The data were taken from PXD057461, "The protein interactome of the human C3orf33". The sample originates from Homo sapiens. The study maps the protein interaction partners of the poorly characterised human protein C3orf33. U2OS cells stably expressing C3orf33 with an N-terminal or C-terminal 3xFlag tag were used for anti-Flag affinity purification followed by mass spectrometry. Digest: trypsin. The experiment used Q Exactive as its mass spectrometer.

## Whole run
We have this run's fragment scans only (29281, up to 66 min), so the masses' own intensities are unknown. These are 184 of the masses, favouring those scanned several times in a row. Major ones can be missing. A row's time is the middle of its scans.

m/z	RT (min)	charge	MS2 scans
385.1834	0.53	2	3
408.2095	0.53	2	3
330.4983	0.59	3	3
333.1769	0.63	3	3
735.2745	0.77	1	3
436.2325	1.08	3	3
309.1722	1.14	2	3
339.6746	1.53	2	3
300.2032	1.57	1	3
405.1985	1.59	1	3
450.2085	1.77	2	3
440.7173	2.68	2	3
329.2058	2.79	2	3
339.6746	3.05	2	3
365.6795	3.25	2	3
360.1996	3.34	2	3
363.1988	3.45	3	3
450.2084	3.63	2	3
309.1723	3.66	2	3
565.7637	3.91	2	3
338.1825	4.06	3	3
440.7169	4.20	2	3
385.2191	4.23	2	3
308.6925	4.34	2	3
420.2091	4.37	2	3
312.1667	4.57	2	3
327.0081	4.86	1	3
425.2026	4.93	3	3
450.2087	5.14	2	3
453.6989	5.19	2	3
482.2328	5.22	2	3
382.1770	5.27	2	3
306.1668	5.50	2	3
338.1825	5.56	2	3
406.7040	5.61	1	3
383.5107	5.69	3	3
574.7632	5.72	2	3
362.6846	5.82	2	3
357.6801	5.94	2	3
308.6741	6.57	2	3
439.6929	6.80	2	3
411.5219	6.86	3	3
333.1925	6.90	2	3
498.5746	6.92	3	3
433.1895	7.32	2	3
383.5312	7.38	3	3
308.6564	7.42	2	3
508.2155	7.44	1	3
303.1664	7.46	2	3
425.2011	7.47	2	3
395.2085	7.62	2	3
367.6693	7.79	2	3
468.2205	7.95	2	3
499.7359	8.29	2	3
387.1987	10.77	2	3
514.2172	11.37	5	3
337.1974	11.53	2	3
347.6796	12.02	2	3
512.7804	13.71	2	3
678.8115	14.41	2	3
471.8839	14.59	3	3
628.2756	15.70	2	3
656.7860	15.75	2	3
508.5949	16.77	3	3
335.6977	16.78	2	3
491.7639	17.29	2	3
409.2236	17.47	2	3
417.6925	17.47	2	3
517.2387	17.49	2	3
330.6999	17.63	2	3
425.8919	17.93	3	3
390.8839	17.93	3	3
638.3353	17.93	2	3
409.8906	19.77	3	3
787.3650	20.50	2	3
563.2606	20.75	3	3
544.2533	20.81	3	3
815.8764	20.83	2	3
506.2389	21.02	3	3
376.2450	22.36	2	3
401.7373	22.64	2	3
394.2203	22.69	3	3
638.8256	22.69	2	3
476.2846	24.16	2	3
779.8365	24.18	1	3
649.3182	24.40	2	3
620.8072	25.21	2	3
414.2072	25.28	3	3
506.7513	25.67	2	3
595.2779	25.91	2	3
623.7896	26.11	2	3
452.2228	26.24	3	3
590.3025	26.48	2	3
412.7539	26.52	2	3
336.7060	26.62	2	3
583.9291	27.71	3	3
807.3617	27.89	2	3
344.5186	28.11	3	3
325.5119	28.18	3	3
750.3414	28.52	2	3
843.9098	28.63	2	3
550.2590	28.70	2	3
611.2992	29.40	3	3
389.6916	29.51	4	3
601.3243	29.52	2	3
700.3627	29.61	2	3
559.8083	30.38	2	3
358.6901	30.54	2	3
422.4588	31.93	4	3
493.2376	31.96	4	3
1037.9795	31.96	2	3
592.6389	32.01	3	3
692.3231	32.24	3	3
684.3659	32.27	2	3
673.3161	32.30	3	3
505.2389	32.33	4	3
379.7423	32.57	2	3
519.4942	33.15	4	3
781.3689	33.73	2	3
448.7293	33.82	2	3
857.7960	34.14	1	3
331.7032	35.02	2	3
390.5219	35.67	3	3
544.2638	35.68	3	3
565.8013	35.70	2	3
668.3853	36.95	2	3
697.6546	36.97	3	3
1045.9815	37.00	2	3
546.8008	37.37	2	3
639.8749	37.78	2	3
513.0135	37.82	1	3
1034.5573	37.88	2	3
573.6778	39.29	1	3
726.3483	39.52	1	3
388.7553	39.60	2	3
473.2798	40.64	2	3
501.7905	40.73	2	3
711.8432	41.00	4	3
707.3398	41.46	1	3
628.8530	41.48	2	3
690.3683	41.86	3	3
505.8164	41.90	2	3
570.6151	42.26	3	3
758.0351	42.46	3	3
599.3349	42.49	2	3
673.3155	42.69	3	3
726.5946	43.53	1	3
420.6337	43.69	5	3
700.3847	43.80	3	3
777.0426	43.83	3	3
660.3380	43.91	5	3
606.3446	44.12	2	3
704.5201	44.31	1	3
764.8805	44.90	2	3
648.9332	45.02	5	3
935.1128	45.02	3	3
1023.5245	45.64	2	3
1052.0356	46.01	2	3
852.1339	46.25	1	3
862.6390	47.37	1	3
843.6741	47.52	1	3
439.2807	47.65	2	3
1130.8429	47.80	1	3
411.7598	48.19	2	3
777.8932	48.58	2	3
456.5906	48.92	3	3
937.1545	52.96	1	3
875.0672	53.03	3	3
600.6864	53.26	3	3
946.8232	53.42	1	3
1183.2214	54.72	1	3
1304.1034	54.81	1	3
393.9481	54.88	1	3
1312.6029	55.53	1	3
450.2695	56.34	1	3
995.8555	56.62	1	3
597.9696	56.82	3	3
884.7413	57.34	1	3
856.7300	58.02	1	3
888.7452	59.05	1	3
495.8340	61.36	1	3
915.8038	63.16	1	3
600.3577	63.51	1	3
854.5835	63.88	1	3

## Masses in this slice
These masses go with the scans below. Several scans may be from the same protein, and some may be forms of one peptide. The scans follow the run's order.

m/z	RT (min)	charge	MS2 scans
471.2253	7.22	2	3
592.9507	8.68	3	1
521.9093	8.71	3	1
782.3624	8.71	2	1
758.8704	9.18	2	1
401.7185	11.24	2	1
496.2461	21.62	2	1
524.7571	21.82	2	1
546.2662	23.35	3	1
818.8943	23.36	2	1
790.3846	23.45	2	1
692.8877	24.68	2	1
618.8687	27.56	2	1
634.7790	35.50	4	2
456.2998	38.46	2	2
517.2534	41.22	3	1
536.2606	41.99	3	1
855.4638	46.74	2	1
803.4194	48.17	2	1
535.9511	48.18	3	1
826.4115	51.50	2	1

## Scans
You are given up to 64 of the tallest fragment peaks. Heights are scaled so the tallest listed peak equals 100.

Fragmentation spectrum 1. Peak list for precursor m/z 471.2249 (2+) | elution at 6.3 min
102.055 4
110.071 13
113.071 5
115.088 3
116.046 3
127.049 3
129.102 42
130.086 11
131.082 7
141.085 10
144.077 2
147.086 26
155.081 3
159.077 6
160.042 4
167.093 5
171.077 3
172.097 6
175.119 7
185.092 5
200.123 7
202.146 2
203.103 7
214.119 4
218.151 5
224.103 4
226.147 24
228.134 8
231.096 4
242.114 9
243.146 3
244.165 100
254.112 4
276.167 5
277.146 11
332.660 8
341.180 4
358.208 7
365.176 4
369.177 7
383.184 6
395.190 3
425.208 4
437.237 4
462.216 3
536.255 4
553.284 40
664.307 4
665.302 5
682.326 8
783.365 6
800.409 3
Match: GTTEPH(cam)SR (prob. 70%)
Protein: Metastasis-associated protein MTA2 (MTA2, O94776), if the peptide is right
What each peak is:
E immonium 102.055
H immonium 110.071
a2+ 131.082
b2+ 159.077
y1+ 175.119
b3-H2O+ 242.114
y4++ 277.146
y5-H2O++ 332.660
y6-H2O++ 383.184
precursor-H2O++ 462.216
y4-NH3+ 536.255
y4+ 553.284
y5-NH3+ 665.302
y5+ 682.326

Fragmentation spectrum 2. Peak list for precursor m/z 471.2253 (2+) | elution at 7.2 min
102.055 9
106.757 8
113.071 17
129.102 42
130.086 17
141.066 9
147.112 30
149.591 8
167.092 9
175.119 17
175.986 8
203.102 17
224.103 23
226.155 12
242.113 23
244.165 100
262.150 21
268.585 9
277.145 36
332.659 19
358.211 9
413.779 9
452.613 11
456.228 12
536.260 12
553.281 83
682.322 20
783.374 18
Match: GTTEPH(cam)SR (prob. 90%)
Protein: Metastasis-associated protein MTA2 (MTA2, O94776)
What each peak is:
E immonium 102.055
b2-H2O+ 141.066
y1+ 175.119
internal-TT 203.102
b3-H2O+ 242.113
y2+ 262.150
y4++ 277.145
y5-H2O++ 332.659
y3+ 456.228
y4-NH3+ 536.260
y4+ 553.281
y5+ 682.322
y6+ 783.374

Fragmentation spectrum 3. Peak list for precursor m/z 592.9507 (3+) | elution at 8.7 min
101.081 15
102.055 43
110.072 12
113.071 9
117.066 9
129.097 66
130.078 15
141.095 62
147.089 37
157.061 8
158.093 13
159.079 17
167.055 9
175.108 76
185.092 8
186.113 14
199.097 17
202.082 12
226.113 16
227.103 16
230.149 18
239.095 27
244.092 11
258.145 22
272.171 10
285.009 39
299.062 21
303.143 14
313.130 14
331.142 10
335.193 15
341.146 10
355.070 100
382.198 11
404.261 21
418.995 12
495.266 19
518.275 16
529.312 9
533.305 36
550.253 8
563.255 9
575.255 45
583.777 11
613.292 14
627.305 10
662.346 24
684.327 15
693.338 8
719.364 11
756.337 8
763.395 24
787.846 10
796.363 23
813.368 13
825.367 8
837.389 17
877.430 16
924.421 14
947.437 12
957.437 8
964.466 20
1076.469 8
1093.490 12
Match: (cam)-KPENSAESNTEETKR (prob. 60%); K(cam)PENSAESNTEETKR (prob. 10%)
Protein: Protein SAAL1 (SAAL1, Q96ER3), if the peptide is right
What each peak is for the first candidate:
E immonium 102.055
y1-NH3+ 158.093
y4-H2O++ 258.145
internal-PEN 341.146
y6++ 382.198
y3+ 404.261
y4+ 533.305
b5+ 613.292
y5+ 662.346
b6+ 684.327
y6+ 763.395
y14-NH3++ 787.846
y14++ 796.363
b7+ 813.368
y7+ 877.430
y8-NH3+ 947.437
y8+ 964.466
y9-NH3+ 1076.469

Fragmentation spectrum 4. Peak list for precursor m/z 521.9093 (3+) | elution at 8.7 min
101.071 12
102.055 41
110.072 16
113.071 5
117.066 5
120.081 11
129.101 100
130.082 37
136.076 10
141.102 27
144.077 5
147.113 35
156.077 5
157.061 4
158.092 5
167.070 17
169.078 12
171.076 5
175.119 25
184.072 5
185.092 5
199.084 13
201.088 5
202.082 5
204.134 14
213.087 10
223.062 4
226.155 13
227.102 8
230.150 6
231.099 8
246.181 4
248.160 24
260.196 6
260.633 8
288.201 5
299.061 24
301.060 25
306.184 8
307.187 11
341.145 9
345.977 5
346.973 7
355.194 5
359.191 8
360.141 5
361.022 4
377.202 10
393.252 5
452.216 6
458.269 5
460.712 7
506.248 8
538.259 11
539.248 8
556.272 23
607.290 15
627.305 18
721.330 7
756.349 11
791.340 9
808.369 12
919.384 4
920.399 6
Match: KPENSAESNTEETK (prob. 99%)
Protein: Protein SAAL1 (SAAL1, Q96ER3)
What each peak is:
E immonium 102.055
y1-H2O+ 129.101
y1+ 147.113
b2+ 226.155
y2-H2O+ 230.150
y2+ 248.160
internal-PEN 341.145
b3+ 355.194
y3-H2O+ 359.191
internal-TEE 360.141
y3+ 377.202
b4-NH3+ 452.216
y4+ 506.248
b5-H2O+ 538.259
b5-NH3+ 539.248
b5+ 556.272
y5+ 607.290
b6+ 627.305
y6+ 721.330
b7+ 756.349
y7-NH3+ 791.340
y7+ 808.369
y8-H2O+ 919.384

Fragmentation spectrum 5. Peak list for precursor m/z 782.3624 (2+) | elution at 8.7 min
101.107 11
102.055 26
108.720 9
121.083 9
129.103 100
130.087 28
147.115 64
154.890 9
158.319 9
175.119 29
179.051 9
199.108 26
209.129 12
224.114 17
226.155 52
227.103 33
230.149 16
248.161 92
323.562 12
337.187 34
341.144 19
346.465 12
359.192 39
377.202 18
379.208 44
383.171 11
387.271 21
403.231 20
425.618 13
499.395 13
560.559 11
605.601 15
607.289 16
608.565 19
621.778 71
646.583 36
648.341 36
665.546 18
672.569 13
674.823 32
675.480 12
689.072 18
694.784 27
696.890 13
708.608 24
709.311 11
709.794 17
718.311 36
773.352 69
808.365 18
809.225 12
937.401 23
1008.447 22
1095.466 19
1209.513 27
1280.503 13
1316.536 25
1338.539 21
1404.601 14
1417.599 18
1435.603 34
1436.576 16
The same neutral mass as scan 4, at another charge and at about the same time. Shared peaks include that scan's b2+, y1+, y2+, y3+, y5+ and y7+.
Match: KPENSAESNTEETK (prob. 99%)
Protein: Protein SAAL1 (SAAL1, Q96ER3)
What each peak is:
a1+ 101.107
E immonium 102.055
y1-H2O+ 129.103
y1-NH3+ 130.087
y1+ 147.115
internal-PE-CO 199.108
b2-NH3+ 209.129
b2+ 226.155
internal-PE 227.103
y2-H2O+ 230.149
y2+ 248.161
b3-H2O+ 337.187
internal-PEN 341.144
y3-H2O+ 359.192
y3+ 377.202
y5+ 607.289
b13++ 709.311
y13-NH3++ 709.794
y13++ 718.311
precursor-H2O++ 773.352
y7+ 808.365
y8+ 937.401
y9+ 1008.447
y10+ 1095.466
y11+ 1209.513
b12+ 1316.536
b13+ 1417.599
y13+ 1435.603

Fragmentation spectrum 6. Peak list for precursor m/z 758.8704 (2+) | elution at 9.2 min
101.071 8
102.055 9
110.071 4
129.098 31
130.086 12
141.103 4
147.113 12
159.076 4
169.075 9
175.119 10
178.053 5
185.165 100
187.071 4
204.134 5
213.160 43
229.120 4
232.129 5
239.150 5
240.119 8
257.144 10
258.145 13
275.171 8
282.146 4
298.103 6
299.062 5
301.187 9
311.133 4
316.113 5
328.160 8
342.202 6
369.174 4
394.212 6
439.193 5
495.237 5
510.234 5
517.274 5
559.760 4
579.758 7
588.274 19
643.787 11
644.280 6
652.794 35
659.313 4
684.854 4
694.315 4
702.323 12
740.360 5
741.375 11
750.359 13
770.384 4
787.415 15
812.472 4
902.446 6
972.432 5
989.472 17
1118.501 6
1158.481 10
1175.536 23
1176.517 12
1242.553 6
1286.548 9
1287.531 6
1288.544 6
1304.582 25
Match: LVEGESDNRNQQK (prob. 99%)
Protein: Metastasis-associated protein MTA2 (MTA2, O94776)
What each peak is:
Q immonium 101.071
E immonium 102.055
y1-NH3+ 130.086
y1+ 147.113
internal-EG-CO 159.076
a2+ 185.165
internal-EG 187.071
b2+ 213.160
internal-VE 229.120
y2-NH3+ 258.145
y2+ 275.171
internal-EGE-H2O 298.103
internal-EGE 316.113
b3+ 342.202
y6++ 394.212
y8++ 495.237
y4+ 517.274
y9++ 559.760
y10-NH3++ 579.758
y10++ 588.274
y11-H2O++ 643.787
y11-NH3++ 644.280
y11++ 652.794
y12++ 702.323
precursor-NH3++ 750.359
y6-NH3+ 770.384
y6+ 787.415
y7+ 902.446
y8+ 989.472
y10+ 1175.536
y11+ 1304.582

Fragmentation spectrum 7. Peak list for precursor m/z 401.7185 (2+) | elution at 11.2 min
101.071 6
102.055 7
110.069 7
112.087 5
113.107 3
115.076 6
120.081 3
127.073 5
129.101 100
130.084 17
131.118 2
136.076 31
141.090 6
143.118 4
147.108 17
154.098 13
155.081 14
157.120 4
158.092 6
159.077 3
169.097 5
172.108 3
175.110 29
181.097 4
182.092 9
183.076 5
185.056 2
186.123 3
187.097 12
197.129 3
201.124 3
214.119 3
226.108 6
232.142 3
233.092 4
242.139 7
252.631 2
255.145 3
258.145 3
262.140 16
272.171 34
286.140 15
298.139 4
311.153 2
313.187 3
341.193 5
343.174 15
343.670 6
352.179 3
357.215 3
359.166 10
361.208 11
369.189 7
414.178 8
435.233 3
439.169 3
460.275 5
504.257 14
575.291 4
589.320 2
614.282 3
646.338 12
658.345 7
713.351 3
Match: (cam)-VGEVVDK (prob. 75%)
Protein: Protein SAAL1 (SAAL1, Q96ER3), if the peptide is right
What each peak is:
E immonium 102.055
a1+ 129.101
a2+ 186.123
b2+ 214.119
y2+ 262.140
internal-GEV 286.140
y3+ 361.208
y4+ 460.275
y5+ 589.320
y6+ 646.338

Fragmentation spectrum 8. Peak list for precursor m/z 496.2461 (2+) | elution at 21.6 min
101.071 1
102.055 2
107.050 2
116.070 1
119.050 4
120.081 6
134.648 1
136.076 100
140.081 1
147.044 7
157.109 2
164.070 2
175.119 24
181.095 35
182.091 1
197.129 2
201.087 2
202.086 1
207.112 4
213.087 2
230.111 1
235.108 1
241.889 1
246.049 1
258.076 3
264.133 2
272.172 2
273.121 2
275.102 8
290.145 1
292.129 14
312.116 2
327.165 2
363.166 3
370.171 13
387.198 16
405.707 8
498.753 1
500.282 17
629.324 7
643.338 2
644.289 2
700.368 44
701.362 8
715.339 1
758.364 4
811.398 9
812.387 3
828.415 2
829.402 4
Match: YQAEIPDR (prob. 99%)
Protein: Metastasis-associated protein MTA2 (MTA2, O94776)
What each peak is:
Q immonium 101.071
E immonium 102.055
Y immonium 136.076
y1-H2O+ 157.109
y1+ 175.119
internal-AE 201.087
internal-PD 213.087
a2+ 264.133
y2-NH3+ 273.121
b2-NH3+ 275.102
y2+ 290.145
b2+ 292.129
b3+ 363.166
y3-NH3+ 370.171
y3+ 387.198
y7-H2O++ 405.707
y4+ 500.282
y5+ 629.324
y6+ 700.368
y7-NH3+ 811.398
y7+ 828.415

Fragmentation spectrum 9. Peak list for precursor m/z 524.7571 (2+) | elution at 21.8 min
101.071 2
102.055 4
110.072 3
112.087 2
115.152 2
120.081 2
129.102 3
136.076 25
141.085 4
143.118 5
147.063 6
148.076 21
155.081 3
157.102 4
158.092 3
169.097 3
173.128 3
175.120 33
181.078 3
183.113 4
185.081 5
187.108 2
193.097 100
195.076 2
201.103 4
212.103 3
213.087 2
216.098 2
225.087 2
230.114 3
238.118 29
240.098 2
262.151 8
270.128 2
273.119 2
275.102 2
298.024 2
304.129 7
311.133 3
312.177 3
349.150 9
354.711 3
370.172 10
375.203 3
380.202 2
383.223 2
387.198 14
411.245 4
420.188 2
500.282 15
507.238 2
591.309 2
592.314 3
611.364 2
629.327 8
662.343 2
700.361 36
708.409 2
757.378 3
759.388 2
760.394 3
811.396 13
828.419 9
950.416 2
Relative to scan 8, this peptide measures about 57.02 Da heavier. Recurring here: scan 8's y1+, y3+, y4+, y5+, y6+ and y7+. Moved by the same mass: that scan's b2+ to 349.150, b3+ to 420.188.
Match: (cam)-YQAEIPDR (prob. 90%)
Protein: Metastasis-associated protein MTA2 (MTA2, O94776)
What each peak is:
Q immonium 101.071
E immonium 102.055
R-NH3 immonium 112.087
Y immonium 136.076
y1-NH3+ 158.092
y1+ 175.120
a1+ 193.097
internal-PD 213.087
y2-NH3+ 273.119
b2+ 349.150
y3-NH3+ 370.172
y3+ 387.198
b3+ 420.188
y4+ 500.282
y5+ 629.327
y6+ 700.361
y7-NH3+ 811.396
y7+ 828.419

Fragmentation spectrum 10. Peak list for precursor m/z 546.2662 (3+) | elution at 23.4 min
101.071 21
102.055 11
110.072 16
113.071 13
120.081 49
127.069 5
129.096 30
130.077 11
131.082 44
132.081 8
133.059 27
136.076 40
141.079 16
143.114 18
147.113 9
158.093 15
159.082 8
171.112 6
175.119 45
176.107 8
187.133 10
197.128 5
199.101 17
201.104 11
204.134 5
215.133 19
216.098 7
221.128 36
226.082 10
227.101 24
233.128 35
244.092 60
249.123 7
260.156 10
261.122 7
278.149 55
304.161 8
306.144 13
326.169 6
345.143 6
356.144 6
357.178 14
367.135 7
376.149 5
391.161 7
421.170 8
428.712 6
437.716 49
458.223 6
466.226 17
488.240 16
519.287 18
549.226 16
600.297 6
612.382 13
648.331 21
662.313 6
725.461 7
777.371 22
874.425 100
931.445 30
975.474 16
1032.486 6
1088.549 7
Match: (cam)-TFDQLTPEESKER (prob. 65%); TFD(cam)QLTPEESKER (prob. 10%)
Protein: Calumenin (CALU, O43852), if the peptide is right
What each peak is for the first candidate:
Q immonium 101.071
E immonium 102.055
F immonium 120.081
a1+ 131.082
y1-NH3+ 158.093
y1+ 175.119
internal-DQ-CO 216.098
internal-PE 227.101
internal-DQ 244.092
a2+ 278.149
y2+ 304.161
b2+ 306.144
internal-PEE 356.144
internal-DQL 357.178
internal-FDQ 391.161
b3+ 421.170
y7-H2O++ 428.712
y7++ 437.716
internal-DQLT 458.223
y8++ 488.240
y4+ 519.287
b4+ 549.226
y10-NH3++ 600.297
y5+ 648.331
b5+ 662.313
y6+ 777.371
y7+ 874.425
y8+ 975.474
y9+ 1088.549

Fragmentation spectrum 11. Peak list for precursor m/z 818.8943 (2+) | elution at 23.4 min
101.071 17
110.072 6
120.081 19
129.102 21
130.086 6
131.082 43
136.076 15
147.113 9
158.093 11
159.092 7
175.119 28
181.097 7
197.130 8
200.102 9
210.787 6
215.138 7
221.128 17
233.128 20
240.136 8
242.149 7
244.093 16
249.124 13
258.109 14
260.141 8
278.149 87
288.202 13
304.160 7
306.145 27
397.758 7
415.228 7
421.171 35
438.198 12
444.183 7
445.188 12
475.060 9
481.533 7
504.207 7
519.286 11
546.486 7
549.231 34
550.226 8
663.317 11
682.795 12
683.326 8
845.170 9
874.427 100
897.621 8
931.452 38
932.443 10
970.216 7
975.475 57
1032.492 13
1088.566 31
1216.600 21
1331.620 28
Match: (cam)-TFDQLTPEESKER (prob. 65%); TFD(cam)QLTPEESKER (prob. 5%)
Protein: Calumenin (CALU, O43852), if the peptide is right
What each peak is for the first candidate:
Q immonium 101.071
F immonium 120.081
a1+ 131.082
y1-NH3+ 158.093
y1+ 175.119
internal-LT-H2O 197.130
internal-LT 215.138
internal-QL 242.149
internal-DQ 244.093
a2+ 278.149
y2+ 304.160
b2+ 306.145
y3-NH3+ 415.228
b3+ 421.171
y4+ 519.286
b4+ 549.231
y7+ 874.427
y8+ 975.475
y9+ 1088.566

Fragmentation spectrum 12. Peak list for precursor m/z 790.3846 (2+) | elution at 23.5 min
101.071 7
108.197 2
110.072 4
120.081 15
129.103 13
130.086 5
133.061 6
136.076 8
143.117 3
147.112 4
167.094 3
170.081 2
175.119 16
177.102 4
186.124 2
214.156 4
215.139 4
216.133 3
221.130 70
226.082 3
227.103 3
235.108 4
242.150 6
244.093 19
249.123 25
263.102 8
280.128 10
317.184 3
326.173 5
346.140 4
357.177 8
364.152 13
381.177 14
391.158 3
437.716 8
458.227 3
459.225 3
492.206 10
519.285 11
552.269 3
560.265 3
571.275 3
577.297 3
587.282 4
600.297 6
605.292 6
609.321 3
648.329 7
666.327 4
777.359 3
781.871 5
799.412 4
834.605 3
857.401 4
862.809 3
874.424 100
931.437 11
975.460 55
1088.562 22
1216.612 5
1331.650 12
Match: TFDQLTPEESKER (prob. 99%)
Protein: Calumenin (CALU, O43852)
What each peak is:
Q immonium 101.071
F immonium 120.081
y1+ 175.119
internal-QL-CO 214.156
internal-LT 215.139
internal-SK 216.133
a2+ 221.130
internal-PE 227.103
internal-FD-CO 235.108
internal-QL 242.150
internal-DQ 244.093
b2+ 249.123
internal-FD 263.102
b3-H2O+ 346.140
internal-DQL 357.177
b3+ 364.152
internal-FDQ 391.158
y7++ 437.716
internal-DQLT 458.227
b4+ 492.206
y4+ 519.285
internal-PEESK 571.275
a5+ 577.297
b5-H2O+ 587.282
y10-NH3++ 600.297
b5+ 605.292
y5+ 648.329
y11++ 666.327
y6+ 777.359
precursor-NH3++ 781.871
y7-NH3+ 857.401
y7+ 874.424
y8+ 975.460
y9+ 1088.562
y10+ 1216.612
y11+ 1331.650

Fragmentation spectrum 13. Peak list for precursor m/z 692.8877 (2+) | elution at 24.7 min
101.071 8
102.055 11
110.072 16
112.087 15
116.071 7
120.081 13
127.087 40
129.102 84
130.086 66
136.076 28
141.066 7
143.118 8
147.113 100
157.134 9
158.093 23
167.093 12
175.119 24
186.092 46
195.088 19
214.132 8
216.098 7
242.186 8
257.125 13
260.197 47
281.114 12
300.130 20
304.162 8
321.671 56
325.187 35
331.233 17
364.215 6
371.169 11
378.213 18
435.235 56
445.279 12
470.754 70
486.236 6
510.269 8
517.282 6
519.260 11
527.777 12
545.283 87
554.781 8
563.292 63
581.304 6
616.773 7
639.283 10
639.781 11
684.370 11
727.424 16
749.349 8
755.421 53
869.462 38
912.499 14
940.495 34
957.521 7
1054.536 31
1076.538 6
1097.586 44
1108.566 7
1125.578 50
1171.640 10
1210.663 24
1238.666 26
Match: (cam)-RPYAPINANAIK (prob. 70%)
Protein: Metastasis-associated protein MTA2 (MTA2, O94776), if the peptide is right
What each peak is:
R-NH3 immonium 112.087
y1-H2O+ 129.102
y1-NH3+ 130.086
Y immonium 136.076
y1+ 147.113
b1+ 214.132
y2-H2O+ 242.186
internal-ANA 257.125
y2+ 260.197
internal-NAN 300.130
internal-PIN 325.187
y3+ 331.233
internal-NANA 371.169
b6++ 378.213
b7++ 435.235
y4+ 445.279
b8++ 470.754
internal-PINAN 510.269
b9-NH3++ 519.260
b9++ 527.777
b4+ 545.283
b10-NH3++ 554.781
b10++ 563.292
internal-PINANA 581.304
precursor-NH3++ 684.370
a6+ 727.424
b6+ 755.421
b7+ 869.462
a8+ 912.499
b8+ 940.495
b9+ 1054.536
a10+ 1097.586
b10+ 1125.578
y11+ 1171.640
a11+ 1210.663
b11+ 1238.666

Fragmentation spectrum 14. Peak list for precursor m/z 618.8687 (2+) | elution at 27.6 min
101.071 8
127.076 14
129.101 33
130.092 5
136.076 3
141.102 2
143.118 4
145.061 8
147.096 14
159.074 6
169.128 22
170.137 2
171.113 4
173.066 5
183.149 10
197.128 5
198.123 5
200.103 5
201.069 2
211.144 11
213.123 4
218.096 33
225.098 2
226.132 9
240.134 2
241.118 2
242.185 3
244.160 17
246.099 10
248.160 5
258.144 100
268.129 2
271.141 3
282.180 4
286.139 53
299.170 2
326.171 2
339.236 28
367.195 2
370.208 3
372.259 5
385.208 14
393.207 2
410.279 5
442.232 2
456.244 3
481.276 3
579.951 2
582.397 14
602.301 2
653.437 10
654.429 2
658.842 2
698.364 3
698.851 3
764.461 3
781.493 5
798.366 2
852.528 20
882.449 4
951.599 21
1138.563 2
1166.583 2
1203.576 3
Match: D(cam)LVAQAPLKPK (prob. 30%); (cam)-DLVAQAPLKPK (prob. 30%)
Protein: Metastasis-associated protein MTA2 (MTA2, O94776), if the peptide is right
What each peak is for the first candidate:
Q immonium 101.071
y1-H2O+ 129.101
internal-VA-CO 143.118
a1+ 145.061
internal-VA 171.113
internal-PL-CO 183.149
internal-AQ 200.103
internal-PL 211.144
internal-LK 242.185
a2+ 258.144
b2-H2O+ 268.129
internal-AQA 271.141
internal-APL 282.180
b2+ 286.139
internal-VAQ 299.170
internal-PLK 339.236
b3-H2O+ 367.195
internal-VAQA 370.208
y3+ 372.259
b3+ 385.208
internal-APLK 410.279
b4+ 456.244
y5+ 582.397
y6+ 653.437
y7-NH3+ 764.461
y7+ 781.493
y8+ 852.528
y9+ 951.599

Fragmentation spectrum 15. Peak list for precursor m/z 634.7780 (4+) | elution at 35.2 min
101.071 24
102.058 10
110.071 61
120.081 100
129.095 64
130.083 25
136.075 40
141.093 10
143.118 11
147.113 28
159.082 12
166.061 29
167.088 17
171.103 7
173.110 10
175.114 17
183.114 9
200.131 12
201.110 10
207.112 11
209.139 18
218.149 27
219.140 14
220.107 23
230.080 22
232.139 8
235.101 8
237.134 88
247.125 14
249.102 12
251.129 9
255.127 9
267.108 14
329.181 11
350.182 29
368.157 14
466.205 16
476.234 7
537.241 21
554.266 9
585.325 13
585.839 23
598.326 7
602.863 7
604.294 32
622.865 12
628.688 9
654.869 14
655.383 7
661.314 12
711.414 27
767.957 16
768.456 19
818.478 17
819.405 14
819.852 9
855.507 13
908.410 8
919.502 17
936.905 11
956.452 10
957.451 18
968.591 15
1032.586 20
Match: VHNDAQSFDYDH(cam)DAFLGAEEAK (prob. 25%); VHNDAQSFDYDHD(cam)AFLGAEEAK (prob. 5%)
Protein: Calumenin (CALU, O43852), if the peptide is right
What each peak is for the first candidate:
Q immonium 101.071
H immonium 110.071
F immonium 120.081
Y immonium 136.075
y1+ 147.113
b3-H2O++ 167.088
a2+ 209.139
y2+ 218.149
b2+ 237.134
y3-H2O+ 329.181
y7-H2O++ 350.182
b7-NH3++ 368.157
b4+ 466.205
y4+ 476.234
b5+ 537.241
y6+ 604.294

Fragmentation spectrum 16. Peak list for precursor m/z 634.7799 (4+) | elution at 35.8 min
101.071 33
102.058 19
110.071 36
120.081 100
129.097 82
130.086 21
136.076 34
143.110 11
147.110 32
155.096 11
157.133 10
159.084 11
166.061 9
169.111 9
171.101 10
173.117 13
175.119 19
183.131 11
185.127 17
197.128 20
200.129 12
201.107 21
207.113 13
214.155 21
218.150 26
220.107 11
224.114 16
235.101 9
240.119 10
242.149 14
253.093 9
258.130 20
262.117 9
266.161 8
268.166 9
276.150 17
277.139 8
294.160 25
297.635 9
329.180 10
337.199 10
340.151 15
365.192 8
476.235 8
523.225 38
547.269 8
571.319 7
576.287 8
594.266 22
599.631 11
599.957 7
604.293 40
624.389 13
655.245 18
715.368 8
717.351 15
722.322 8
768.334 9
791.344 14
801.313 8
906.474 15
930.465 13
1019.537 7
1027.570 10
Match: (cam)-VHNDAQSFDYDHDAFLGAEEAK (prob. 30%); VH(cam)NDAQSFDYDHDAFLGAEEAK (prob. 5%)
Protein: Calumenin (CALU, O43852), if the peptide is right
What each peak is for the first candidate:
Q immonium 101.071
H immonium 110.071
F immonium 120.081
y1-NH3+ 130.086
Y immonium 136.076
y2+ 218.150
internal-LGA 242.149
b4++ 262.117
a2+ 266.161
b5++ 297.635
y3-H2O+ 329.180
y4+ 476.235
b4+ 523.225
y5+ 547.269
b5+ 594.266
y6+ 604.293
b6+ 722.322
b7-H2O+ 791.344
b13++ 801.313

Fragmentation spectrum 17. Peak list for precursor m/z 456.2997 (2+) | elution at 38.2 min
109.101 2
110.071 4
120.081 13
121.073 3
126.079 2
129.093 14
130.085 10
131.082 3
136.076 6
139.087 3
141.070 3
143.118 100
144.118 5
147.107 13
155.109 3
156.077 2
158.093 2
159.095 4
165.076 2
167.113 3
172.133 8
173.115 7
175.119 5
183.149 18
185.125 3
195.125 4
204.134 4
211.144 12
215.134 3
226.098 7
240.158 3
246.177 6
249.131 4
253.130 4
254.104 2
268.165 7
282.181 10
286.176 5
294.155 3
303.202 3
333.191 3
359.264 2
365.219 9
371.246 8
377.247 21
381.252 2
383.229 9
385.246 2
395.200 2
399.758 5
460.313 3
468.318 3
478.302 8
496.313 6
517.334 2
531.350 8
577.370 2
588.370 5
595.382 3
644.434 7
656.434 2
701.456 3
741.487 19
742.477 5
Match: (cam)-LPLATIVK (prob. 75%)
Protein: Metastasis-associated protein MTA2 (MTA2, O94776), if the peptide is right
What each peak is:
y1-NH3+ 130.085
a1+ 143.118
b2+ 268.165
internal-PLA 282.181
internal-LAT 286.176
y3+ 359.264
y7++ 371.246
b3+ 381.252
internal-PLAT 383.229
internal-ATIV 385.246
y4+ 460.313
internal-PLATI 496.313
y5+ 531.350
internal-PLATIV 595.382
y6+ 644.434
y7+ 741.487

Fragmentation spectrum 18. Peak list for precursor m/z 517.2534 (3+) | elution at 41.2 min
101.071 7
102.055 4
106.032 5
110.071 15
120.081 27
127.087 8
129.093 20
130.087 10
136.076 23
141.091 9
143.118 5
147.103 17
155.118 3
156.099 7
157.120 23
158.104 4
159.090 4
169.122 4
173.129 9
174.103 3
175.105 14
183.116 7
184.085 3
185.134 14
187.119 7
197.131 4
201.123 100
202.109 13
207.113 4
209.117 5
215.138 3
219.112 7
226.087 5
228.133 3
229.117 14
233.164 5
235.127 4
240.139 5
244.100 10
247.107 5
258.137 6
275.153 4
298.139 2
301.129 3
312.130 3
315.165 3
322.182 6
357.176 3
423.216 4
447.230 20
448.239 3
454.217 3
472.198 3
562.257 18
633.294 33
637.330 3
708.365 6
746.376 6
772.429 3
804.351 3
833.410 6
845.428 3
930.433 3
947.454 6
Match: DISSSLNSLADSNAR (prob. 99%)
Protein: Metastasis-associated protein MTA2 (MTA2, O94776)
What each peak is:
a2+ 201.123
b2+ 229.117
b3-H2O+ 298.139
internal-SLN 315.165
y4+ 447.230
b5-H2O+ 472.198
y5+ 562.257
y6+ 633.294
y7+ 746.376
y8+ 833.410
y9-NH3+ 930.433
y9+ 947.454

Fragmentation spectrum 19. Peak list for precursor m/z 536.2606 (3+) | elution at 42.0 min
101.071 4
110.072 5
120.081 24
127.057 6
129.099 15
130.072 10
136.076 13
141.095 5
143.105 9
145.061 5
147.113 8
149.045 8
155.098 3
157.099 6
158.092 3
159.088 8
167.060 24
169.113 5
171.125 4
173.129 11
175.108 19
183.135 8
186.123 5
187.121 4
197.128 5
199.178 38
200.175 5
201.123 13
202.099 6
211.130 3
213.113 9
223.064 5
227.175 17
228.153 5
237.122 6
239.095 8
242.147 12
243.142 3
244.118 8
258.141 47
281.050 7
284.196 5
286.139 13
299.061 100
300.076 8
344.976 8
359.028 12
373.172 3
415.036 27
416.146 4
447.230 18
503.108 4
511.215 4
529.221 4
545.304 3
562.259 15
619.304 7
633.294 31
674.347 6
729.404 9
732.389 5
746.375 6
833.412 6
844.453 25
Relative to scan 18, the neutral mass is about 57.02 Da heavier. The peaks in common include scan 18's y4+, y5+, y6+, y7+ and y8+. Moved by the same mass: scan 18's b2+ to 286.139.
Match: (cam)-DISSSLNSLADSNAR (prob. 65%); D(cam)ISSSLNSLADSNAR (prob. 10%)
Protein: Metastasis-associated protein MTA2 (MTA2, O94776), if the peptide is right
What each peak is for the first candidate:
a1+ 145.061
y1-NH3+ 158.092
a2+ 258.141
b2+ 286.139
b3+ 373.172
y4+ 447.230
b5-H2O+ 529.221
y5+ 562.259
y6+ 633.294
y7+ 746.375
y8+ 833.412

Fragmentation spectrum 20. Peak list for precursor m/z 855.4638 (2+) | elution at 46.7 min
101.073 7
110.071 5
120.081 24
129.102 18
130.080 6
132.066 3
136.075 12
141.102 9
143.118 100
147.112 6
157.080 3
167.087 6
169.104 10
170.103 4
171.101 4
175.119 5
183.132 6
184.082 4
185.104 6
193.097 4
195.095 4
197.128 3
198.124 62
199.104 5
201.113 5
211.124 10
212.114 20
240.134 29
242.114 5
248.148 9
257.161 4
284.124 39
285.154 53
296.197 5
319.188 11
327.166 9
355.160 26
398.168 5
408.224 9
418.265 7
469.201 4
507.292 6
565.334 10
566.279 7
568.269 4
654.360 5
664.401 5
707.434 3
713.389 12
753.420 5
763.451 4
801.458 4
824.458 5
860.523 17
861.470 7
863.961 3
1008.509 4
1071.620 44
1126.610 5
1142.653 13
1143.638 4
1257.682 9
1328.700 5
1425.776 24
Match: (cam)-LNPADAPNPVVFVATK (prob. 70%)
Protein: Metastasis-associated protein MTA2 (MTA2, O94776), if the peptide is right
What each peak is:
F immonium 120.081
y1-H2O+ 129.102
a1+ 143.118
y1+ 147.112
internal-PV 197.128
a2+ 257.161
internal-PAD 284.124
b2+ 285.154
internal-PVV 296.197
internal-PADA 355.160
internal-NPAD 398.168
internal-PNPV 408.224
y4+ 418.265
internal-PNPVV 507.292
y5+ 565.334
b5+ 568.269
internal-PNPVVF 654.360
y6+ 664.401
y14++ 713.389
y8+ 860.523
y10+ 1071.620
y11+ 1142.653
y12+ 1257.682
y14+ 1425.776

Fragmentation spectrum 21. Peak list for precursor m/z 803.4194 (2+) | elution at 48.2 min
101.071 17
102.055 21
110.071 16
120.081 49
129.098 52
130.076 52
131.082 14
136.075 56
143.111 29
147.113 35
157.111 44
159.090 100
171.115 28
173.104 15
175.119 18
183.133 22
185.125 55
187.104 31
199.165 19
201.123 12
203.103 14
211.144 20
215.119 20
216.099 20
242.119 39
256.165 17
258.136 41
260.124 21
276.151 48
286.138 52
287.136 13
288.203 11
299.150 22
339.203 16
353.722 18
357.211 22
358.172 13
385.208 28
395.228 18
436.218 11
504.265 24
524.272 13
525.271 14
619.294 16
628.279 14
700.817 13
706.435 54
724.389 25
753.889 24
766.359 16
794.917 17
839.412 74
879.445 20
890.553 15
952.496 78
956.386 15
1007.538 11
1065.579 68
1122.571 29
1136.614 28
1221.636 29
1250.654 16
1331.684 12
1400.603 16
Match: VGEVVDKLFDLDEK (prob. 99%)
Protein: Protein SAAL1 (SAAL1, Q96ER3)
What each peak is:
E immonium 102.055
F immonium 120.081
y1+ 147.113
y2+ 276.151
b3+ 286.138
a4+ 357.211
b4+ 385.208
y4+ 504.265
y5+ 619.294
y13++ 753.889
y6+ 766.359
precursor-NH3++ 794.917
y7+ 879.445
y8+ 1007.538
y9+ 1122.571
y10+ 1221.636

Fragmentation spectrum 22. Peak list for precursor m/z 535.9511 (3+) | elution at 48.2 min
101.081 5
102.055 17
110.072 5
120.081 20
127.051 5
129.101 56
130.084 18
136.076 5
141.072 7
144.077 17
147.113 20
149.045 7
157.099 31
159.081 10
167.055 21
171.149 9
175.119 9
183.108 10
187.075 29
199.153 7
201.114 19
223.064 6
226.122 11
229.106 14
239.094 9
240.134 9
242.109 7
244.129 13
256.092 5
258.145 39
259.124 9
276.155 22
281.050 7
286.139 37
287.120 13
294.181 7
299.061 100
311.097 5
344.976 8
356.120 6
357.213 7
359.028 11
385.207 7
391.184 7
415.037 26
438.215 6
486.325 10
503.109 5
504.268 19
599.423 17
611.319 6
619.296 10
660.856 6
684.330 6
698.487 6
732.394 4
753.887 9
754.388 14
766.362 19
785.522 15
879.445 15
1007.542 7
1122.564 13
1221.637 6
The same neutral mass as scan 21, at another charge and at about the same time. The peaks in common include scan 21's y4+, y5+, y6+, y7+, y8+, y9+, y10+ and y13++.
Match: VGEVVDKLFDLDEK (prob. 99%)
Protein: Protein SAAL1 (SAAL1, Q96ER3)
What each peak is:
E immonium 102.055
F immonium 120.081
a2+ 129.101
y1-NH3+ 130.084
y1+ 147.113
b2+ 157.099
internal-DK 244.129
a3+ 258.145
y2+ 276.155
b3+ 286.139
a4+ 357.213
b4+ 385.207
y3+ 391.184
y4+ 504.268
y10++ 611.319
y5+ 619.296
y11++ 660.856
y13++ 753.887
y13++ isotope 754.388
y6+ 766.362
y7+ 879.445
y8+ 1007.542
y9+ 1122.564
y10+ 1221.637

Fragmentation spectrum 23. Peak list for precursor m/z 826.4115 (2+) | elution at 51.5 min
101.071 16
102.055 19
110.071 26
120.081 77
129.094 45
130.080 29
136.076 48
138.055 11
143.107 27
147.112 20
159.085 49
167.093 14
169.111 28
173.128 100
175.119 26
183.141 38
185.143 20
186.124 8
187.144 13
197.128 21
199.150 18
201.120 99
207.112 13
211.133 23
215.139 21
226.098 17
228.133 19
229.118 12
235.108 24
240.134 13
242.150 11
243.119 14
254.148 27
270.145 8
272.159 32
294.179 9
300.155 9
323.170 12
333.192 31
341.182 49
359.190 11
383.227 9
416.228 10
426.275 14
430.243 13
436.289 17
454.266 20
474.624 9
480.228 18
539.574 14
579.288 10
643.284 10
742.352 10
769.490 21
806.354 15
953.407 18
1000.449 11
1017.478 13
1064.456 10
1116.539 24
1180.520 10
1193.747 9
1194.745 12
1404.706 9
Match: SLASIVQFYYM(ox)WK (prob. 99%)
Protein: Metastasis-associated protein MTA2 (MTA2, O94776)
What each peak is:
Q immonium 101.071
F immonium 120.081
Y immonium 136.076
y1+ 147.112
a2+ 173.128
b2+ 201.120
internal-VQ 228.133
b3-H2O+ 254.148
b3+ 272.159
y2+ 333.192
b4-H2O+ 341.182
b4+ 359.190
y3-CH4SO+ 416.228
b5-H2O+ 454.266
y3+ 480.228
y4-CH4SO+ 579.288
y4+ 643.284
y5-CH4SO+ 742.352
y5+ 806.354
y6+ 953.407
y7-CH4SO+ 1017.478
y7-NH3+ 1064.456
y8-CH4SO+ 1116.539
y8+ 1180.520

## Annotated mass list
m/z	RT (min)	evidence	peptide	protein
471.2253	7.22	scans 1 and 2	GTTEPH(cam)SR	MTA2
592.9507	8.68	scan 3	(cam)-KPENSAESNTEETKR (uncertain)	SAAL1, if the peptide is right
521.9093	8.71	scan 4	KPENSAESNTEETK	SAAL1
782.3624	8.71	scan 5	KPENSAESNTEETK	SAAL1
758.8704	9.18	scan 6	LVEGESDNRNQQK	MTA2
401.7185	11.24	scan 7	(cam)-VGEVVDK (uncertain)	SAAL1, if the peptide is right
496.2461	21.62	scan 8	YQAEIPDR	MTA2
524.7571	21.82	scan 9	(cam)-YQAEIPDR	MTA2
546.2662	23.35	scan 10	(cam)-TFDQLTPEESKER (uncertain)	CALU, if the peptide is right
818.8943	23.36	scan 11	(cam)-TFDQLTPEESKER (uncertain)	CALU, if the peptide is right
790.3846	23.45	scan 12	TFDQLTPEESKER	CALU
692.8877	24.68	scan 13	(cam)-RPYAPINANAIK (uncertain)	MTA2, if the peptide is right
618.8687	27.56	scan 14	D(cam)LVAQAPLKPK (only a guess)	MTA2, if the peptide is right
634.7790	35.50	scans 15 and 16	(cam)-VHNDAQSFDYDHDAFLGAEEAK (only a guess)	CALU, if the peptide is right
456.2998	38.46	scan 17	(cam)-LPLATIVK (uncertain)	MTA2, if the peptide is right
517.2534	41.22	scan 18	DISSSLNSLADSNAR	MTA2
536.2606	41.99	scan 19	(cam)-DISSSLNSLADSNAR (uncertain)	MTA2, if the peptide is right
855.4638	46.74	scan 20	(cam)-LNPADAPNPVVFVATK (uncertain)	MTA2, if the peptide is right
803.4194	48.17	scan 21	VGEVVDKLFDLDEK	SAAL1
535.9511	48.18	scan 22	VGEVVDKLFDLDEK	SAAL1
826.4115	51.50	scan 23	SLASIVQFYYM(ox)WK	MTA2

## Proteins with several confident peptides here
- Scans 2, 6, 8, 9, 18 and 23: 5 peptides of Metastasis-associated protein MTA2 (MTA2, O94776). These scans cover residues 50-64, 153-173, 299-311 and 416-423 of its 668 residues. Scans 1, 13, 14, 17, 19 and 20 may belong here too.
- Scans 4, 5, 21 and 22: 2 peptides of Protein SAAL1 (SAAL1, Q96ER3). These scans cover residues 203-216 and 369-382 of its 474 residues. Scans 3 and 7 may belong here too.